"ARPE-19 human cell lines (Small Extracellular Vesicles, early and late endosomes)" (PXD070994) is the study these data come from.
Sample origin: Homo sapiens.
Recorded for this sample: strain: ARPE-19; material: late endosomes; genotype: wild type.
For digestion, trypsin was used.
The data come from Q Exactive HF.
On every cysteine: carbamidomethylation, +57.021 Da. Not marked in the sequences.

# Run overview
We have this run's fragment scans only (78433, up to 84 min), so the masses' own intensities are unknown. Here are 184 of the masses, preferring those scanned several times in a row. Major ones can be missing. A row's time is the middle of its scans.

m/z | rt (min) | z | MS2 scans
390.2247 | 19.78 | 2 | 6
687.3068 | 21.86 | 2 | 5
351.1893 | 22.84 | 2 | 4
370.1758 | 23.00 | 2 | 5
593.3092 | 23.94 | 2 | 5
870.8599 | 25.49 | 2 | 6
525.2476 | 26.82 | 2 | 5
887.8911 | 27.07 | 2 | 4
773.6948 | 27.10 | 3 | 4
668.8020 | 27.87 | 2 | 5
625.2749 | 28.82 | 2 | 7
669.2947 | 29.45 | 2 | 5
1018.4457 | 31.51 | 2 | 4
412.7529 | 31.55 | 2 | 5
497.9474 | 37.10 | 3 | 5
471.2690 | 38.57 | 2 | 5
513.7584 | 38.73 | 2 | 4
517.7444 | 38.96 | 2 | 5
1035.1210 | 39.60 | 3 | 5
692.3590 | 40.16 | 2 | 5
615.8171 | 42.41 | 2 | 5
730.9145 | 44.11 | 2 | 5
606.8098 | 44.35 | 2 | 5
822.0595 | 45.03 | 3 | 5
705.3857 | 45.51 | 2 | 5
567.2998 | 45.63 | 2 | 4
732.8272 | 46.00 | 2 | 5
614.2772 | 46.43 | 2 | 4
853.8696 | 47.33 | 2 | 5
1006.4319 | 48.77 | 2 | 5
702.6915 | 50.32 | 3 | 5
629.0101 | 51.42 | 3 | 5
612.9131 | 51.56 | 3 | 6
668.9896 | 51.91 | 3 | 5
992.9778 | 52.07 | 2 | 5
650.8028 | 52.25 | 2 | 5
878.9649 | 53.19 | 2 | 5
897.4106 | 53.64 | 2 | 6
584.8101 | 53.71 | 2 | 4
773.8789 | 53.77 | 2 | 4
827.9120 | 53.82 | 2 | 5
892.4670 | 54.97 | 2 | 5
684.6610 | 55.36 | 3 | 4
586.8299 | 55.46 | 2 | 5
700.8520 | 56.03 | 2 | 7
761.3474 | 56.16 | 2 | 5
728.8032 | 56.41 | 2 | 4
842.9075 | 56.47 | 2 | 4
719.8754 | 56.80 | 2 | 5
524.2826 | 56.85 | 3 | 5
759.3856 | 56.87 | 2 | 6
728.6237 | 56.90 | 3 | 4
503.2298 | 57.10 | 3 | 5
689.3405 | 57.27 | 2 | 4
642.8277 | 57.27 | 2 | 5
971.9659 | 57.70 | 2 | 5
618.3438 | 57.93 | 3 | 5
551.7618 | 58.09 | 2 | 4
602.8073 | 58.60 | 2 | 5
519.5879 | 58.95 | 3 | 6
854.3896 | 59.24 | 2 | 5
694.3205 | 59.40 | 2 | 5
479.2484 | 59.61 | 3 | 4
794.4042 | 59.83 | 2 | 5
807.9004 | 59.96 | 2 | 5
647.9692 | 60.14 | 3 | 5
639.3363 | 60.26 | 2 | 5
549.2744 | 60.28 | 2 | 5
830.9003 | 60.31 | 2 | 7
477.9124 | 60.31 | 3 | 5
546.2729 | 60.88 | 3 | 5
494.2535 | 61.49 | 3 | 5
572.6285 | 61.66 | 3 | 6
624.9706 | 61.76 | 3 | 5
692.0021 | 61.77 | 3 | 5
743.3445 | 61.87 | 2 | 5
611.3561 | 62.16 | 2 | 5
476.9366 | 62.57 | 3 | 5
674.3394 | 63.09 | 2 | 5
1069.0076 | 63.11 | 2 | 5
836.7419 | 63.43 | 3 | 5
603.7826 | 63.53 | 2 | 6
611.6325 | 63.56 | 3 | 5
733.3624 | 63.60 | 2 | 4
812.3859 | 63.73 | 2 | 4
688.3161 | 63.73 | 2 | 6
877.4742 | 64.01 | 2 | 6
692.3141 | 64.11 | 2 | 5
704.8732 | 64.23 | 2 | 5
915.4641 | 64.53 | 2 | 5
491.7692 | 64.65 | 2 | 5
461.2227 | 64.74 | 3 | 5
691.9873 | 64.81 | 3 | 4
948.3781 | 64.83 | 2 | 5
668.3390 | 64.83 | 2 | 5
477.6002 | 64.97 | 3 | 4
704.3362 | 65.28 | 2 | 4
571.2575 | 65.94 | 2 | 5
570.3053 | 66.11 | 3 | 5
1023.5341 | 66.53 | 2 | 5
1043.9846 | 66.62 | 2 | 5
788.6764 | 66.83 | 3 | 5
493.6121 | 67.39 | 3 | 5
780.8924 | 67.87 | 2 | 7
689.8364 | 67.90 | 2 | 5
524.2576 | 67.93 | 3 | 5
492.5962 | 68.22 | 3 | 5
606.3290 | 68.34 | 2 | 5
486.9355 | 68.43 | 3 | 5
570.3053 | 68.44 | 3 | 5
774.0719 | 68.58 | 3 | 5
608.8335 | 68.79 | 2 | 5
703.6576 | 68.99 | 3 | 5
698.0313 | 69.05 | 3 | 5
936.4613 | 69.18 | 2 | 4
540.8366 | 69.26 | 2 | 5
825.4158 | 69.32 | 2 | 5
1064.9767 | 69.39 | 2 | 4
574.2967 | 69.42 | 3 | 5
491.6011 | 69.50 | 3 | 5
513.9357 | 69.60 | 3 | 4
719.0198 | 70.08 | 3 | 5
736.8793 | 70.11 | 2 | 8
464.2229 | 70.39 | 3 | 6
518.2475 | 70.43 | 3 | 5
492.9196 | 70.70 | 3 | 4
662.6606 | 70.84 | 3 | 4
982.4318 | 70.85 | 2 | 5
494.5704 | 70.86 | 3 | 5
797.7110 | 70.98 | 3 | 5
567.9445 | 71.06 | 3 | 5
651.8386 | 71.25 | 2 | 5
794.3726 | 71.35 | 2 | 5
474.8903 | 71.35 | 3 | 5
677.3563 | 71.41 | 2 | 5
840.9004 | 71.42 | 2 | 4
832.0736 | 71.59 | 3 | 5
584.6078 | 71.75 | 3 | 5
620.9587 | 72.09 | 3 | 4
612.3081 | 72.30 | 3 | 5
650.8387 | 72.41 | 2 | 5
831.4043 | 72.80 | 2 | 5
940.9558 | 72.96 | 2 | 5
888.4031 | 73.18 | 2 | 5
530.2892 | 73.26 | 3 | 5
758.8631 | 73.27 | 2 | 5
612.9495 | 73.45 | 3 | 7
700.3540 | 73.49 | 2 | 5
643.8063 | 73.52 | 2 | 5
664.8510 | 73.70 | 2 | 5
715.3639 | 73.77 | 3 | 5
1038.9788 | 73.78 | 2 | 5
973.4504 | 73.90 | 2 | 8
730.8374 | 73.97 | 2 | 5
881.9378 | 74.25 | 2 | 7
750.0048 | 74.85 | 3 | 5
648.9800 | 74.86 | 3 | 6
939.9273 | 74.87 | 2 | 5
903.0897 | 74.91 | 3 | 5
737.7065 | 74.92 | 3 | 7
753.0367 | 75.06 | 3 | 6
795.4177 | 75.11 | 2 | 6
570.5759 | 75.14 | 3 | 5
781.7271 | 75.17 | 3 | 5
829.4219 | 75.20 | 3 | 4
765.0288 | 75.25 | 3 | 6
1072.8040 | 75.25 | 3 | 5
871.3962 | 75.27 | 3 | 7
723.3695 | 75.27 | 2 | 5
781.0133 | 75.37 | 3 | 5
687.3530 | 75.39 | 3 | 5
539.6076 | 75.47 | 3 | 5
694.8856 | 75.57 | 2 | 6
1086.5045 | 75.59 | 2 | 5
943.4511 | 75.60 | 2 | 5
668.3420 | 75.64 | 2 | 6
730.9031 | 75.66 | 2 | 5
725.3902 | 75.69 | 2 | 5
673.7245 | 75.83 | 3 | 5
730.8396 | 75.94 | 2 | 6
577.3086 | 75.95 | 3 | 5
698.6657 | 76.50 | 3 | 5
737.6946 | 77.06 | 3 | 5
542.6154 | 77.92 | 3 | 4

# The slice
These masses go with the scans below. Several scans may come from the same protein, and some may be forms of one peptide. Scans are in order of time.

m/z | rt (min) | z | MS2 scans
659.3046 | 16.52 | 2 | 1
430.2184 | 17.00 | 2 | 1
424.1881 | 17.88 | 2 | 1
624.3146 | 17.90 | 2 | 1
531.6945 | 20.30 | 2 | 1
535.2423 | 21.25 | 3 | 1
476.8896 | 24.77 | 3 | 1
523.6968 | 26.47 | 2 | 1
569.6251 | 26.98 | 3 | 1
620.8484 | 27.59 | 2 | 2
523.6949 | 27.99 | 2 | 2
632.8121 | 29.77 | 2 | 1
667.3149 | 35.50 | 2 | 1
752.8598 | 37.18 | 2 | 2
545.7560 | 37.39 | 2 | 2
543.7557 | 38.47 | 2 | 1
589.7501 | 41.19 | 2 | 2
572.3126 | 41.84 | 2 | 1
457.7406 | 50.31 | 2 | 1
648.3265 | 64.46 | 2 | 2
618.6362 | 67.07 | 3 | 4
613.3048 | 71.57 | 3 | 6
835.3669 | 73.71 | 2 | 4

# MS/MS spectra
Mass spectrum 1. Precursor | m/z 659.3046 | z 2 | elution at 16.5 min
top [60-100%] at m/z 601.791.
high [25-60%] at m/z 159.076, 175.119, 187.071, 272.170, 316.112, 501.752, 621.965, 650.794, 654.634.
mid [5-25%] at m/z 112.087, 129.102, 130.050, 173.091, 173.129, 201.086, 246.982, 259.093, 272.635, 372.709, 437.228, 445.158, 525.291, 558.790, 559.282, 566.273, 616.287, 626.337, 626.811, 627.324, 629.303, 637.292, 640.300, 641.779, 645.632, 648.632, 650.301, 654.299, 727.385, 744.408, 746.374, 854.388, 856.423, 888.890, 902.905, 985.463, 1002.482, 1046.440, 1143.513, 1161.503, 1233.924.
Match: DAEEETTNRPR
ID confidence: 99%
Identified fragments: 175.12 is y1, 272.17 is y2, 744.41 is y6, 372.71 is y6²⁺, 437.23 is y7²⁺, 1002.48 is y8, 501.75 is y8²⁺, 566.27 is y9²⁺, 601.79 is y10²⁺, 187.07 is b2, 316.11 is b3, 445.16 is b4, 1046.44 is b9, 525.29 is y4-NH3, 626.34 is y5-NH3, 727.39 is y6-NH3, 856.42 is y7-NH3, 985.46 is y8-NH3, 159.08 is a2, 650.30 is precursor-H2O²⁺, 650.79 is precursor-NH3²⁺, 173.09 is int(AE-CO), 201.09 is int(AE), 259.09 is int(EE), 112.09 is R-NH3 immonium

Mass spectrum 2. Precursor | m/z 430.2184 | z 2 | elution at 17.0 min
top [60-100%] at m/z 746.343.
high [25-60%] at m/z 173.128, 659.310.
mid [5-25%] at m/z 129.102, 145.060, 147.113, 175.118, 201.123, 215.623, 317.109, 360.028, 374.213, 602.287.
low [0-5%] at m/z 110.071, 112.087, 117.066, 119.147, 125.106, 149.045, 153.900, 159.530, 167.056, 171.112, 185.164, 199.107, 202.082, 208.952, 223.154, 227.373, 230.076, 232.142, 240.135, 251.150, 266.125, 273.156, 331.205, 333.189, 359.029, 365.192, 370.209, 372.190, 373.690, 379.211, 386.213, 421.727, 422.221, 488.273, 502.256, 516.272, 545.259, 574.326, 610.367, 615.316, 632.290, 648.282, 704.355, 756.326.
Match: ISGGDPTGR
ID confidence: 99%
Identified fragments: 175.12 is y1, 232.14 is y2, 333.19 is y3, 215.62 is y4²⁺, 545.26 is y5, 602.29 is y6, 659.31 is y7, 746.34 is y8, 201.12 is b2, 240.14 is b3-H2O, 173.13 is a2, 117.07 is int(SG-CO), 145.06 is int(SG), 171.11 is int(PT-CO), 199.11 is int(PT), 202.08 is int(SGG), 230.08 is int(GGD), 317.11 is int(SGGD), 112.09 is R-NH3 immonium

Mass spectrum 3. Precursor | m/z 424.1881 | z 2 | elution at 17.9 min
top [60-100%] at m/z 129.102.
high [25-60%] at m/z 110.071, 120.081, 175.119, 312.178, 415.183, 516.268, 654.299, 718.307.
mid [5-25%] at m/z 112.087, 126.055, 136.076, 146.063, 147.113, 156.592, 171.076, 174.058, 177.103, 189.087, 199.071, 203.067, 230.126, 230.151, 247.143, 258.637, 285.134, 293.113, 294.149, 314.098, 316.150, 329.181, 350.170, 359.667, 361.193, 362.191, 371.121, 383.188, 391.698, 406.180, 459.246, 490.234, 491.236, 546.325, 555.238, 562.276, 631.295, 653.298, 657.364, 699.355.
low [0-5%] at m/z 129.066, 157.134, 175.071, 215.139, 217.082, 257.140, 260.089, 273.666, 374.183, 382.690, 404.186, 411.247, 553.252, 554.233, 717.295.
Match: ESDGFHR
ID confidence: 99%
Identified fragments: 175.12 is y1, 312.18 is y2, 459.25 is y3, 516.27 is y4, 258.64 is y4²⁺, 631.30 is y5, 316.15 is y5²⁺, 359.67 is y6²⁺, 217.08 is b2, 199.07 is b2-H2O, 314.10 is b3-H2O, 371.12 is b4-H2O, 189.09 is a2, 415.18 is precursor-H2O²⁺, 260.09 is int(SDG), 110.07 is H immonium, 112.09 is R-NH3 immonium, 120.08 is F immonium

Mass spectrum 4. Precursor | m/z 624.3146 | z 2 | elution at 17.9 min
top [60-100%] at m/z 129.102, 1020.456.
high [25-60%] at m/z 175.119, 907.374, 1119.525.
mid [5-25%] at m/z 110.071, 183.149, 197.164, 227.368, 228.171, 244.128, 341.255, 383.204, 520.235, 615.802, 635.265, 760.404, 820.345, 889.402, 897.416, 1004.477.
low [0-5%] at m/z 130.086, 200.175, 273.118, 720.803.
Match: KVLSGQDTEDR
ID confidence: 99%
Identified fragments: 175.12 is y1, 520.24 is y4, 635.27 is y5, 820.35 is y7, 907.37 is y8, 1020.46 is y9, 1119.53 is y10, 228.17 is b2, 341.26 is b3, 273.12 is y2-NH3, 200.18 is a2, 615.80 is precursor-NH3²⁺

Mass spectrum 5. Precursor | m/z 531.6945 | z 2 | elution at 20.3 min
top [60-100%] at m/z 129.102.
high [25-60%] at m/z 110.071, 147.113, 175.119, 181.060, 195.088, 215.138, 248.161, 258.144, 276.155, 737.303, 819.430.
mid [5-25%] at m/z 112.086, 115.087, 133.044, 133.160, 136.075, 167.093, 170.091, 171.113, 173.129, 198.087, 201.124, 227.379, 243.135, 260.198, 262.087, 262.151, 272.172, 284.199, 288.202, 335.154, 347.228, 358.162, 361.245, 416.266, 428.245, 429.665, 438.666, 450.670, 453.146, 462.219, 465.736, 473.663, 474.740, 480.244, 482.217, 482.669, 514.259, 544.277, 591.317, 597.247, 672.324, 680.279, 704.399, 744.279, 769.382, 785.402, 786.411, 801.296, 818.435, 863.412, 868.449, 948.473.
Match: NM(+15.99)GM(+15.99)DFCR
ID confidence: 90%
Identified fragments: 175.12 is y1, 335.15 is y2, 482.22 is y3, 597.25 is y4, 744.28 is y5, 801.30 is y6, 262.09 is b2, 680.28 is y5-CH4SO, 737.30 is y6-CH4SO, 198.09 is b2-CH4SO, 112.09 is R-NH3 immonium, 133.04 is C(cam) immonium

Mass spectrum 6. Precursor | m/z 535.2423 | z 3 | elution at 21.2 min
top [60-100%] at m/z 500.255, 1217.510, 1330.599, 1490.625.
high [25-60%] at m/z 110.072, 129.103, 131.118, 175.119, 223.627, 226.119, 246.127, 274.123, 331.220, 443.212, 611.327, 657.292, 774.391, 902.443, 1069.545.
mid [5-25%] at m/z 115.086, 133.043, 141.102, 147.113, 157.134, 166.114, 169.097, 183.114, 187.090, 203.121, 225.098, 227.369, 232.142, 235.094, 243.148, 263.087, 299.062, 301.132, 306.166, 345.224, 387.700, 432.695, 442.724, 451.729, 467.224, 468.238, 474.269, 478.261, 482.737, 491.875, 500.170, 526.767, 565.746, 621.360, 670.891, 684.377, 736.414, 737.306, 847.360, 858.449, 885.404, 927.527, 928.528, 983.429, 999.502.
Match: LCLSEHSSEDDRR
ID confidence: 99%
Identified fragments: 175.12 is y1, 331.22 is y2, 166.11 is y2²⁺, 223.63 is y3²⁺, 432.70 is y7²⁺, 565.75 is y9²⁺, 1217.51 is y10, 1330.60 is y11, 1490.63 is y12, 274.12 is b2, 847.36 is y7-NH3, 983.43 is y8-H2O, 657.29 is y11-NH3²⁺, 737.31 is y12-NH3²⁺, 246.13 is a2, 467.22 is int(LSEH), 110.07 is H immonium, 133.04 is C(cam) immonium

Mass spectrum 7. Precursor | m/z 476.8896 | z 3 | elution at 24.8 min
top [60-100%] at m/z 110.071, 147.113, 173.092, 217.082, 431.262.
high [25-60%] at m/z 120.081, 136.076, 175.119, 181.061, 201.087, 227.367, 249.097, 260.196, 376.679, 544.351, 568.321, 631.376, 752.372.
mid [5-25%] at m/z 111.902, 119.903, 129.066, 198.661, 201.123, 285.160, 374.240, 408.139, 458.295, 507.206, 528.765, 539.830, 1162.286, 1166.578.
Match: DEQHQCSLGNLK
ID confidence: 99%
Identified fragments: 147.11 is y1, 260.20 is y2, 374.24 is y3, 431.26 is y4, 544.35 is y5, 631.38 is y6, 528.77 is y9²⁺, 1166.58 is y10-H2O, 217.08 is a2, 201.12 is int(SL), 110.07 is H immonium

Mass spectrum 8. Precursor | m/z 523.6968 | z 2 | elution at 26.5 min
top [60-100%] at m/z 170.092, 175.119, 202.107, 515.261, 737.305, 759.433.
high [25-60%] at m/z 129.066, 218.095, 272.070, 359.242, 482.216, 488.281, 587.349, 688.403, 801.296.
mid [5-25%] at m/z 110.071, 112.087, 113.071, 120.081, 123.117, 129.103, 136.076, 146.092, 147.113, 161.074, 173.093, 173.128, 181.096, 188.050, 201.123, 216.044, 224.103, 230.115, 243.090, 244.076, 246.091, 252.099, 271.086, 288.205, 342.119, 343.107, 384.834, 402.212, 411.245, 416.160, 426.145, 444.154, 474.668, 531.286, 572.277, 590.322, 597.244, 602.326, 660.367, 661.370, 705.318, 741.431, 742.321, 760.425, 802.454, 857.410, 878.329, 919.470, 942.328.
Compared with scan 5, the neutral mass is about 16.00 Da lighter. The peaks in common include that scan's y1, y3, y4 and y6. Shifted by that mass: scan 5's b2 to 246.09.
Match: NMGM(+15.99)DFCR
ID confidence: 95%
Identified fragments: 175.12 is y1, 482.22 is y3, 597.24 is y4, 801.30 is y6, 246.09 is b2, 737.31 is y6-CH4SO, 218.10 is a2, 112.09 is R-NH3 immonium, 120.08 is F immonium

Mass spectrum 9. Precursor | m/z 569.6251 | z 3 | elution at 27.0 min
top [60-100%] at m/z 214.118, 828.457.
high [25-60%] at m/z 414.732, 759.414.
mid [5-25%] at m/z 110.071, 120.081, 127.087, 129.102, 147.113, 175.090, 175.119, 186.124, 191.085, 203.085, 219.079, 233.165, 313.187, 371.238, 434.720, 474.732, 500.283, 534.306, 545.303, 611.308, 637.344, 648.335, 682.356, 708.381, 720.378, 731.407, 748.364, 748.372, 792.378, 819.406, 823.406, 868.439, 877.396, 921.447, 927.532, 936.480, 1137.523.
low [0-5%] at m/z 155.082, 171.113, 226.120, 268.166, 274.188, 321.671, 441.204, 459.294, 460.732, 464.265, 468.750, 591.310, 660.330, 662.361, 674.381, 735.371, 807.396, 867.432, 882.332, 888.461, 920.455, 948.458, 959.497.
Match: DERPIHAEPQYPVR
ID confidence: 99%
Identified fragments: 175.12 is y1, 274.19 is y2, 371.24 is y3, 186.12 is y3²⁺, 534.31 is y4, 662.36 is y5, 759.41 is y6, 888.46 is y7, 959.50 is y8, 611.31 is b5, 748.37 is b6, 819.41 is b7, 948.46 is b8, 474.73 is b8²⁺, 720.38 is a6, 920.46 is a8, 110.07 is H immonium

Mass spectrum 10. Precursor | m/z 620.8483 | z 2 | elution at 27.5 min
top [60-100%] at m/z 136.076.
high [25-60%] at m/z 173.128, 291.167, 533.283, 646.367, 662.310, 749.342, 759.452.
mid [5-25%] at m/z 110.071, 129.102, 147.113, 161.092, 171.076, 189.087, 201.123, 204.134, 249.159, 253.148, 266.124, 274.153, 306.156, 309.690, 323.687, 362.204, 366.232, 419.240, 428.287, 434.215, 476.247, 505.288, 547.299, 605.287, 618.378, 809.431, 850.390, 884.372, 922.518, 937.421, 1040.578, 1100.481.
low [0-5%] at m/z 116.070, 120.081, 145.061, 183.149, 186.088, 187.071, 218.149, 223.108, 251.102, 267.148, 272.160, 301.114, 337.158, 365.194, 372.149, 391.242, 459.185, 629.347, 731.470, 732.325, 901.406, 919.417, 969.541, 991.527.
Match: TVAAENQVPLAK
ID confidence: 55%
Close rivals: none of these, probability 45%
Identified fragments: 147.11 is y1, 218.15 is y2, 428.29 is y4, 969.54 is y9, 1040.58 is y10, 201.12 is b2, 272.16 is b3, 129.10 is y1-H2O, 173.13 is a2

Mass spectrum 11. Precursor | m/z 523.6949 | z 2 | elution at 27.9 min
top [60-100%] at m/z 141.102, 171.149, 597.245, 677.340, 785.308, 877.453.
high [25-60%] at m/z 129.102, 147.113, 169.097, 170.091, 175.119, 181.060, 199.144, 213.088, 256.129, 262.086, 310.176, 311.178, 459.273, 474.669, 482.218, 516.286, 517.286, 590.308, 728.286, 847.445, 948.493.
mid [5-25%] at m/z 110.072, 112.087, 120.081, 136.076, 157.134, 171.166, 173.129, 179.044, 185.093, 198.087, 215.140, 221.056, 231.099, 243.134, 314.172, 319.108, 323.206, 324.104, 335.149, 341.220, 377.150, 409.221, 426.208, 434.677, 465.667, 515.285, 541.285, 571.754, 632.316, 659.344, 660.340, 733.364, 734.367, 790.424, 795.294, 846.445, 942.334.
Same precursor as scan 8. A modification may sit on another residue here, which would move the fragments between the two sites. Shared peaks include that scan's y1, y3 and y4.
Match: NM(+15.99)GMDFCR
ID confidence: 99%
Identified fragments: 175.12 is y1, 335.15 is y2, 482.22 is y3, 597.25 is y4, 728.29 is y5, 785.31 is y6, 262.09 is b2, 319.11 is b3, 198.09 is b2-CH4SO, 112.09 is R-NH3 immonium, 120.08 is F immonium

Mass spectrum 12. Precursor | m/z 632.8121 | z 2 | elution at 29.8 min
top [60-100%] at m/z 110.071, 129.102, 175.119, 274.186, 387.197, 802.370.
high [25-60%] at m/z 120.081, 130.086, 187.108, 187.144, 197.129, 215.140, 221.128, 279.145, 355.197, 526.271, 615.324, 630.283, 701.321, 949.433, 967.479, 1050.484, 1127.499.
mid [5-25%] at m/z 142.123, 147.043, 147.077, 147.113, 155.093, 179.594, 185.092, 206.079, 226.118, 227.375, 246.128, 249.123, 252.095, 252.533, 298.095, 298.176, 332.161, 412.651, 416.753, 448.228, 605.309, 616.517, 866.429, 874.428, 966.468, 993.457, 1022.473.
Match: LTTFTAQDPDR
ID confidence: 99%
Identified fragments: 175.12 is y1, 387.20 is y3, 630.28 is y5, 701.32 is y6, 802.37 is y7, 949.43 is y8, 1050.48 is y9, 215.14 is b2, 197.13 is b2-H2O, 298.18 is b3-H2O, 187.14 is a2, 120.08 is F immonium

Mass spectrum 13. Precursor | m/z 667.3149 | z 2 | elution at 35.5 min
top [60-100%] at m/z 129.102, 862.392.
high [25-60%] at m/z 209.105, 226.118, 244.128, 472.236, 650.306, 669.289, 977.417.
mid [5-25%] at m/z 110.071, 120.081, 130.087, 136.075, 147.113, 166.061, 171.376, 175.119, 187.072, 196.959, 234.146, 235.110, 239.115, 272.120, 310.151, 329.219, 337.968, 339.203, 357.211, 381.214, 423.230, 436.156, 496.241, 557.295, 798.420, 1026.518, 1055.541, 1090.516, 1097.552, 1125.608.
Match: DKLDPDMALCR
ID confidence: 99%
Identified fragments: 175.12 is y1, 650.31 is y5, 862.39 is y7, 977.42 is y8, 1090.52 is y9, 244.13 is b2, 357.21 is b3, 472.24 is b4, 226.12 is b2-H2O, 339.20 is b3-H2O, 329.22 is a3

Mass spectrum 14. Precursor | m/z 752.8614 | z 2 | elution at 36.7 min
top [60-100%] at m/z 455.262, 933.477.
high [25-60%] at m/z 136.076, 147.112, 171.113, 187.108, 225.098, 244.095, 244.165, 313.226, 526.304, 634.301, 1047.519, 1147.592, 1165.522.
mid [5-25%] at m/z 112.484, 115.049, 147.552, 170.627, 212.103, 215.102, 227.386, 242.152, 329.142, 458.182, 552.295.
Match: DVNENPYFAPNPK
ID confidence: 90%
Identified fragments: 147.11 is y1, 244.17 is y2, 455.26 is y4, 526.30 is y5, 933.48 is y8, 1047.52 is y9, 215.10 is b2, 329.14 is b3, 458.18 is b4, 187.11 is a2, 212.10 is int(NP), 136.08 is Y immonium

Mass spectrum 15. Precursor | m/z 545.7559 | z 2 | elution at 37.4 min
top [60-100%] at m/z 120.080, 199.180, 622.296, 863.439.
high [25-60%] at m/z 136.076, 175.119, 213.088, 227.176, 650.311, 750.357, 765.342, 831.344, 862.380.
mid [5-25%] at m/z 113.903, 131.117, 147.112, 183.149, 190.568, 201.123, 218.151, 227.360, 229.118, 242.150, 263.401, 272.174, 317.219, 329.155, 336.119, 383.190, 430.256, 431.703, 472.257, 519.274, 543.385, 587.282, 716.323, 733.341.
Against scan 13, this peptide measures about 243.12 Da lighter. Recurring here: scan 13's y1, y5 and y7. Moved by the same mass: that scan's b4 to 229.12 (b2 here).
Match: LDPDMALCR
ID confidence: 99%
Identified fragments: 175.12 is y1, 519.27 is y4, 650.31 is y5, 765.34 is y6, 862.38 is y7, 431.70 is y7²⁺, 229.12 is b2, 201.12 is a2

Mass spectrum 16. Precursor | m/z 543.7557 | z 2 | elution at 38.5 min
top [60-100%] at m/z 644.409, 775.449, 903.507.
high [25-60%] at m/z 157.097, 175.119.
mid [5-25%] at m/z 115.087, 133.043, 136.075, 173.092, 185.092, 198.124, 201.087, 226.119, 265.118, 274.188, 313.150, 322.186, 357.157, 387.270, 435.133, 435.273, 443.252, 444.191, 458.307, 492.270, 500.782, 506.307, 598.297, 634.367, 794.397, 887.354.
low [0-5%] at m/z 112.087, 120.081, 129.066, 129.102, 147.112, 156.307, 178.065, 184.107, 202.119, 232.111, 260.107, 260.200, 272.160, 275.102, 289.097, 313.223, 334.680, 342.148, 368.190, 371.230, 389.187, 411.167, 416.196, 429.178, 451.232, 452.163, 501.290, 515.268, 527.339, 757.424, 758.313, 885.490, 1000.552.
Match: EYCQAIFR
ID confidence: 99%
Identified fragments: 175.12 is y1, 322.19 is y2, 435.27 is y3, 506.31 is y4, 634.37 is y5, 794.40 is y6, 389.19 is y6-NH3²⁺, 275.10 is b2-H2O, 435.13 is b3-H2O, 265.12 is a2, 112.09 is R-NH3 immonium, 120.08 is F immonium, 133.04 is C(cam) immonium, 136.08 is Y immonium
Apparently also in the isolation window: SPQMVSAIVR (2+), giving 185.09 is b2, 274.19 is y2, 313.15 is b3, 387.27 is y3, 444.19 is b4, 458.31 is y4, 644.41 is y6, 775.45 is y7, 903.51 is y8

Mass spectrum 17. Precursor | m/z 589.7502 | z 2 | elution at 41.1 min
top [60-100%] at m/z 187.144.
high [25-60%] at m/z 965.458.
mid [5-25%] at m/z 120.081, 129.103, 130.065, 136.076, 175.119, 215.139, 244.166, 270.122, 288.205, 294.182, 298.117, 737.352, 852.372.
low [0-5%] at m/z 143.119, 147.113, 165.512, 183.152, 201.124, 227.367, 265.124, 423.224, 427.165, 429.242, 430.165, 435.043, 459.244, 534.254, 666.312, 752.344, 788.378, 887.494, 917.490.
Match: (-17.03)-QWEYCGQPK
ID confidence: 99%
Identified fragments: 147.11 is y1, 244.17 is y2, 429.24 is y4, 752.34 is y6, 298.12 is b2, 427.17 is b3, 129.10 is y1-H2O, 270.12 is a2, 136.08 is Y immonium
Apparently also in the isolation window: TILDANEEFK (2+), giving 215.14 is b2, 294.18 is y2, 423.22 is y3, 666.31 is y5, 737.35 is y6, 852.37 is y7, 965.46 is y8

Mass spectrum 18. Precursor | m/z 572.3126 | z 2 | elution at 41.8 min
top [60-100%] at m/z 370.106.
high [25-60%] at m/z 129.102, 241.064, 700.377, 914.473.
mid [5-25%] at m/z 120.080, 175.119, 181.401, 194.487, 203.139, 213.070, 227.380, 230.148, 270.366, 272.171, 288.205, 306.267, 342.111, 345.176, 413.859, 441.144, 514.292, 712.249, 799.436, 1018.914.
Match: TKDVWEIPR
ID confidence: 99%
Identified fragments: 175.12 is y1, 272.17 is y2, 514.29 is y4, 700.38 is y5, 799.44 is y6, 914.47 is y7, 230.15 is b2, 345.18 is b3

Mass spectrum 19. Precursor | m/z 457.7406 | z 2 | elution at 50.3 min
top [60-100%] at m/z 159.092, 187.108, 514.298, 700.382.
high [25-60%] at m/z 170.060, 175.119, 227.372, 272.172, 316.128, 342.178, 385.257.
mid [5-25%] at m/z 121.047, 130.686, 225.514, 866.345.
Against scan 18, this peptide measures about 229.14 Da lighter. The peaks in common include scan 18's y1, y2, y4 and y5.
Match: DVWEIPR
ID confidence: 99%
Identified fragments: 175.12 is y1, 272.17 is y2, 385.26 is y3, 514.30 is y4, 700.38 is y5, 342.18 is y5-NH3²⁺, 187.11 is a2, 316.13 is int(WE), 159.09 is W immonium

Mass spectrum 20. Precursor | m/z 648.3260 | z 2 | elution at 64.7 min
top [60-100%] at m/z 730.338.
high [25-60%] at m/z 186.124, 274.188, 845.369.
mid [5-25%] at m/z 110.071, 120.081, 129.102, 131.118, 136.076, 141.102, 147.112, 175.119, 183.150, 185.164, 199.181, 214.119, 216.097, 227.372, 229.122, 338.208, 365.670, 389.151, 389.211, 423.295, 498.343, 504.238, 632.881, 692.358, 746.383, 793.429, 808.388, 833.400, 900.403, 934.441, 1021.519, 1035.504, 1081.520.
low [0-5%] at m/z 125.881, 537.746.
Match: (-17.03)-QLLIDPEDDVR
ID confidence: 99%
Identified fragments: 175.12 is y1, 274.19 is y2, 389.21 is y3, 504.24 is y4, 730.34 is y6, 365.67 is y6²⁺, 845.37 is y7, 338.21 is b3

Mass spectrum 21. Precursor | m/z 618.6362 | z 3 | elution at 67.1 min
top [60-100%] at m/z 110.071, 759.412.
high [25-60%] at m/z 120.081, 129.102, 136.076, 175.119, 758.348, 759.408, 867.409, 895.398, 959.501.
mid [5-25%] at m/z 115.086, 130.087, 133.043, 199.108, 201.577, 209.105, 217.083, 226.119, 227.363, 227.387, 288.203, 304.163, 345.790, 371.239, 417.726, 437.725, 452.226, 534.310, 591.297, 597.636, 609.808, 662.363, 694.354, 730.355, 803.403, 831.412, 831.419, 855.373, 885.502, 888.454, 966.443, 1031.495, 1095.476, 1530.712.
Against scan 9, this peptide measures about 147.03 Da heavier. Recurring here: scan 9's y1, y3, y4, y5, y6, y7 and y8. Moved by the same mass: scan 9's b5 to 758.35 (b6 here), b6 to 895.40 (b7 here), b7 to 966.44 (b8 here), b8 to 1095.48 (b9 here).
Match: M(+15.99)DERPIHAEPQYPVR
ID confidence: 99%
Identified fragments: 175.12 is y1, 371.24 is y3, 534.31 is y4, 662.36 is y5, 759.41 is y6, 888.45 is y7, 959.50 is y8, 758.35 is b6, 895.40 is b7, 966.44 is b8, 1095.48 is b9, 694.35 is b6-CH4SO, 831.41 is b7-CH4SO, 730.36 is a6, 867.41 is a7, 209.11 is int(HA), 226.12 is int(PQ), 110.07 is H immonium, 136.08 is Y immonium

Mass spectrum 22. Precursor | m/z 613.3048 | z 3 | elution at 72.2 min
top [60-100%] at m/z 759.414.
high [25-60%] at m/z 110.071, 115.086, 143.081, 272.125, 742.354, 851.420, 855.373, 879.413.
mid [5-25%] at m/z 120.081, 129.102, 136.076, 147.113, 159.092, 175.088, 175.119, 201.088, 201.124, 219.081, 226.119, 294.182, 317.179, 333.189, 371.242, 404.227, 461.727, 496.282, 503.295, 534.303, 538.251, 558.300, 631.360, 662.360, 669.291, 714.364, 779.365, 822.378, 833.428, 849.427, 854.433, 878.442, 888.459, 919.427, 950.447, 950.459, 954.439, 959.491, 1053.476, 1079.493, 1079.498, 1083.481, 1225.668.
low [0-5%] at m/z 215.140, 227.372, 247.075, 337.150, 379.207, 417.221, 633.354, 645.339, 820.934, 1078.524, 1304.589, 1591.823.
Relative to scan 21, this peptide measures about 15.99 Da lighter. Shared peaks include that scan's y1, y3, y4, y5, y6, y7 and y8. Shifted by that mass: scan 21's b6 to 742.35, b7 to 879.41, b8 to 950.45, b9 to 1079.49.
Match: MDERPIHAEPQYPVR
ID confidence: 99%
Identified fragments: 175.12 is y1, 371.24 is y3, 534.30 is y4, 662.36 is y5, 759.41 is y6, 888.46 is y7, 959.49 is y8, 1591.82 is y13, 247.08 is b2, 742.35 is b6, 879.41 is b7, 950.45 is b8, 1079.49 is b9, 1304.59 is b11, 645.34 is y5-NH3, 1078.52 is y9-H2O, 219.08 is a2, 714.36 is a6, 851.42 is a7, 110.07 is H immonium, 136.08 is Y immonium
Apparently also in the isolation window: AAEVWMDEFK (2+), giving 143.08 is b2, 147.11 is y1, 272.13 is b3, 294.18 is y2, 538.25 is y4, 669.29 is y5, 855.37 is y6, 954.44 is y7, 1083.48 is y8

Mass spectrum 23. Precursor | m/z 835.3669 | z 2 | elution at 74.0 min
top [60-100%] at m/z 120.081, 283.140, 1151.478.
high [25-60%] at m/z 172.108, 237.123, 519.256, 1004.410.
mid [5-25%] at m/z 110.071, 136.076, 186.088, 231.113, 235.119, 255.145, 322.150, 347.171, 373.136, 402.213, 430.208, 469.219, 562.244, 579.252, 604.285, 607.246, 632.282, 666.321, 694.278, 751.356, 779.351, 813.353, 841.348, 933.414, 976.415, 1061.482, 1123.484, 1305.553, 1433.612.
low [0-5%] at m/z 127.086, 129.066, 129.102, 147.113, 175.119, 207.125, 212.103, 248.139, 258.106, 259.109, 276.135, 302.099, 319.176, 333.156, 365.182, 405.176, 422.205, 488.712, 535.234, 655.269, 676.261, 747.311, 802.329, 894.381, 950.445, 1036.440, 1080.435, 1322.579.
Match: AGEDPHSFYFPGQFA
ID confidence: 99%
Identified fragments: 237.12 is y2, 365.18 is y3, 422.21 is y4, 519.26 is y5, 666.32 is y6, 129.07 is b2, 258.11 is b3, 373.14 is b4, 607.25 is b6, 694.28 is b7, 841.35 is b8, 1004.41 is b9, 1151.48 is b10, 1305.55 is b12, 1433.61 is b13, 347.17 is y3-H2O, 405.18 is y4-NH3, 579.25 is a6, 813.35 is a8, 976.42 is a9, 1123.48 is a10, 186.09 is int(GQ), 207.13 is int(PH-CO), 235.12 is int(PH), 248.14 is int(QF-CO), 276.14 is int(QF), 283.14 is int(PGQ), 302.10 is int(GED), 322.15 is int(PHS), 333.16 is int(GQF), 430.21 is int(FPGQ), 469.22 is int(PHSF), 535.23 is int(HSFY), 632.28 is int(PHSFY), 779.35 is int(PHSFYF), 110.07 is H immonium, 120.08 is F immonium, 136.08 is Y immonium

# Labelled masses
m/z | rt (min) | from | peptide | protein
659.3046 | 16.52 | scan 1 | DAEEETTNRPR | TVP23B (or a close relative)
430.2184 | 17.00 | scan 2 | ISGGDPTGR | CDH2
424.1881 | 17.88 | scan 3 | ESDGFHR | PLOD2
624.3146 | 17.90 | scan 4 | KVLSGQDTEDR | SFT2D2
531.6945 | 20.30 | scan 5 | NM(+15.99)GM(+15.99)DFCR | PLOD2
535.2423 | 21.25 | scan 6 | LCLSEHSSEDDRR | RECK
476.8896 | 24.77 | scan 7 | DEQHQCSLGNLK | ESYT2
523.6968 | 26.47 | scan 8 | NMGM(+15.99)DFCR | PLOD2
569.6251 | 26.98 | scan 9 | DERPIHAEPQYPVR | CDH2
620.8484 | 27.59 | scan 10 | TVAAENQVPLAK (uncertain) | CDH2, if the peptide is right
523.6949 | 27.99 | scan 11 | NM(+15.99)GMDFCR | PLOD2
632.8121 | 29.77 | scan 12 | LTTFTAQDPDR | CDH2
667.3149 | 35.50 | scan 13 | DKLDPDMALCR | PLOD2
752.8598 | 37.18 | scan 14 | DVNENPYFAPNPK | CDH2
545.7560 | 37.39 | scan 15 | LDPDMALCR | PLOD2
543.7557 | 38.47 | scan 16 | EYCQAIFR | RECK
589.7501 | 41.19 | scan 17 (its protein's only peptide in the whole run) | (-17.03)-QWEYCGQPK | PTRH2 (rests on one peptide)
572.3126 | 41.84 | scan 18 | TKDVWEIPR | FYN
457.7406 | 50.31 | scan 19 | DVWEIPR | FYN
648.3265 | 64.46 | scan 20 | (-17.03)-QLLIDPEDDVR | CDH2 (or a close relative)
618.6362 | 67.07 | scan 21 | M(+15.99)DERPIHAEPQYPVR | CDH2
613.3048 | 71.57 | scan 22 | MDERPIHAEPQYPVR | CDH2
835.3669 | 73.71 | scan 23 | AGEDPHSFYFPGQFA | RARRES2

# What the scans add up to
- Scans 2, 9, 12, 14, 20, 21 and 22: 6 peptides of Cadherin-2 (CDH2, P19022). These scans cover residues 422-430, 490-502, 516-526, 757-767 and 809-823 of its 906 residues. 1 of the peptides could also come from a close relative. Scan 10 may belong here too.
- Scans 3, 5, 8, 11, 13 and 15: 4 peptides of Procollagen-lysine,2-oxoglutarate 5-dioxygenase 2 (PLOD2, O00469). These scans cover residues 48-54, 373-380 and 485-495 of its 737 residues.
- Scans 6 and 16: 2 peptides of Reversion-inducing cysteine-rich protein with Kazal motifs (RECK, O95980). These scans cover residues 163-170 and 614-626 of its 971 residues.
- Scans 18 and 19: 2 peptides of Tyrosine-protein kinase Fyn (FYN, P06241). These scans cover residues 260-268 of its 537 residues.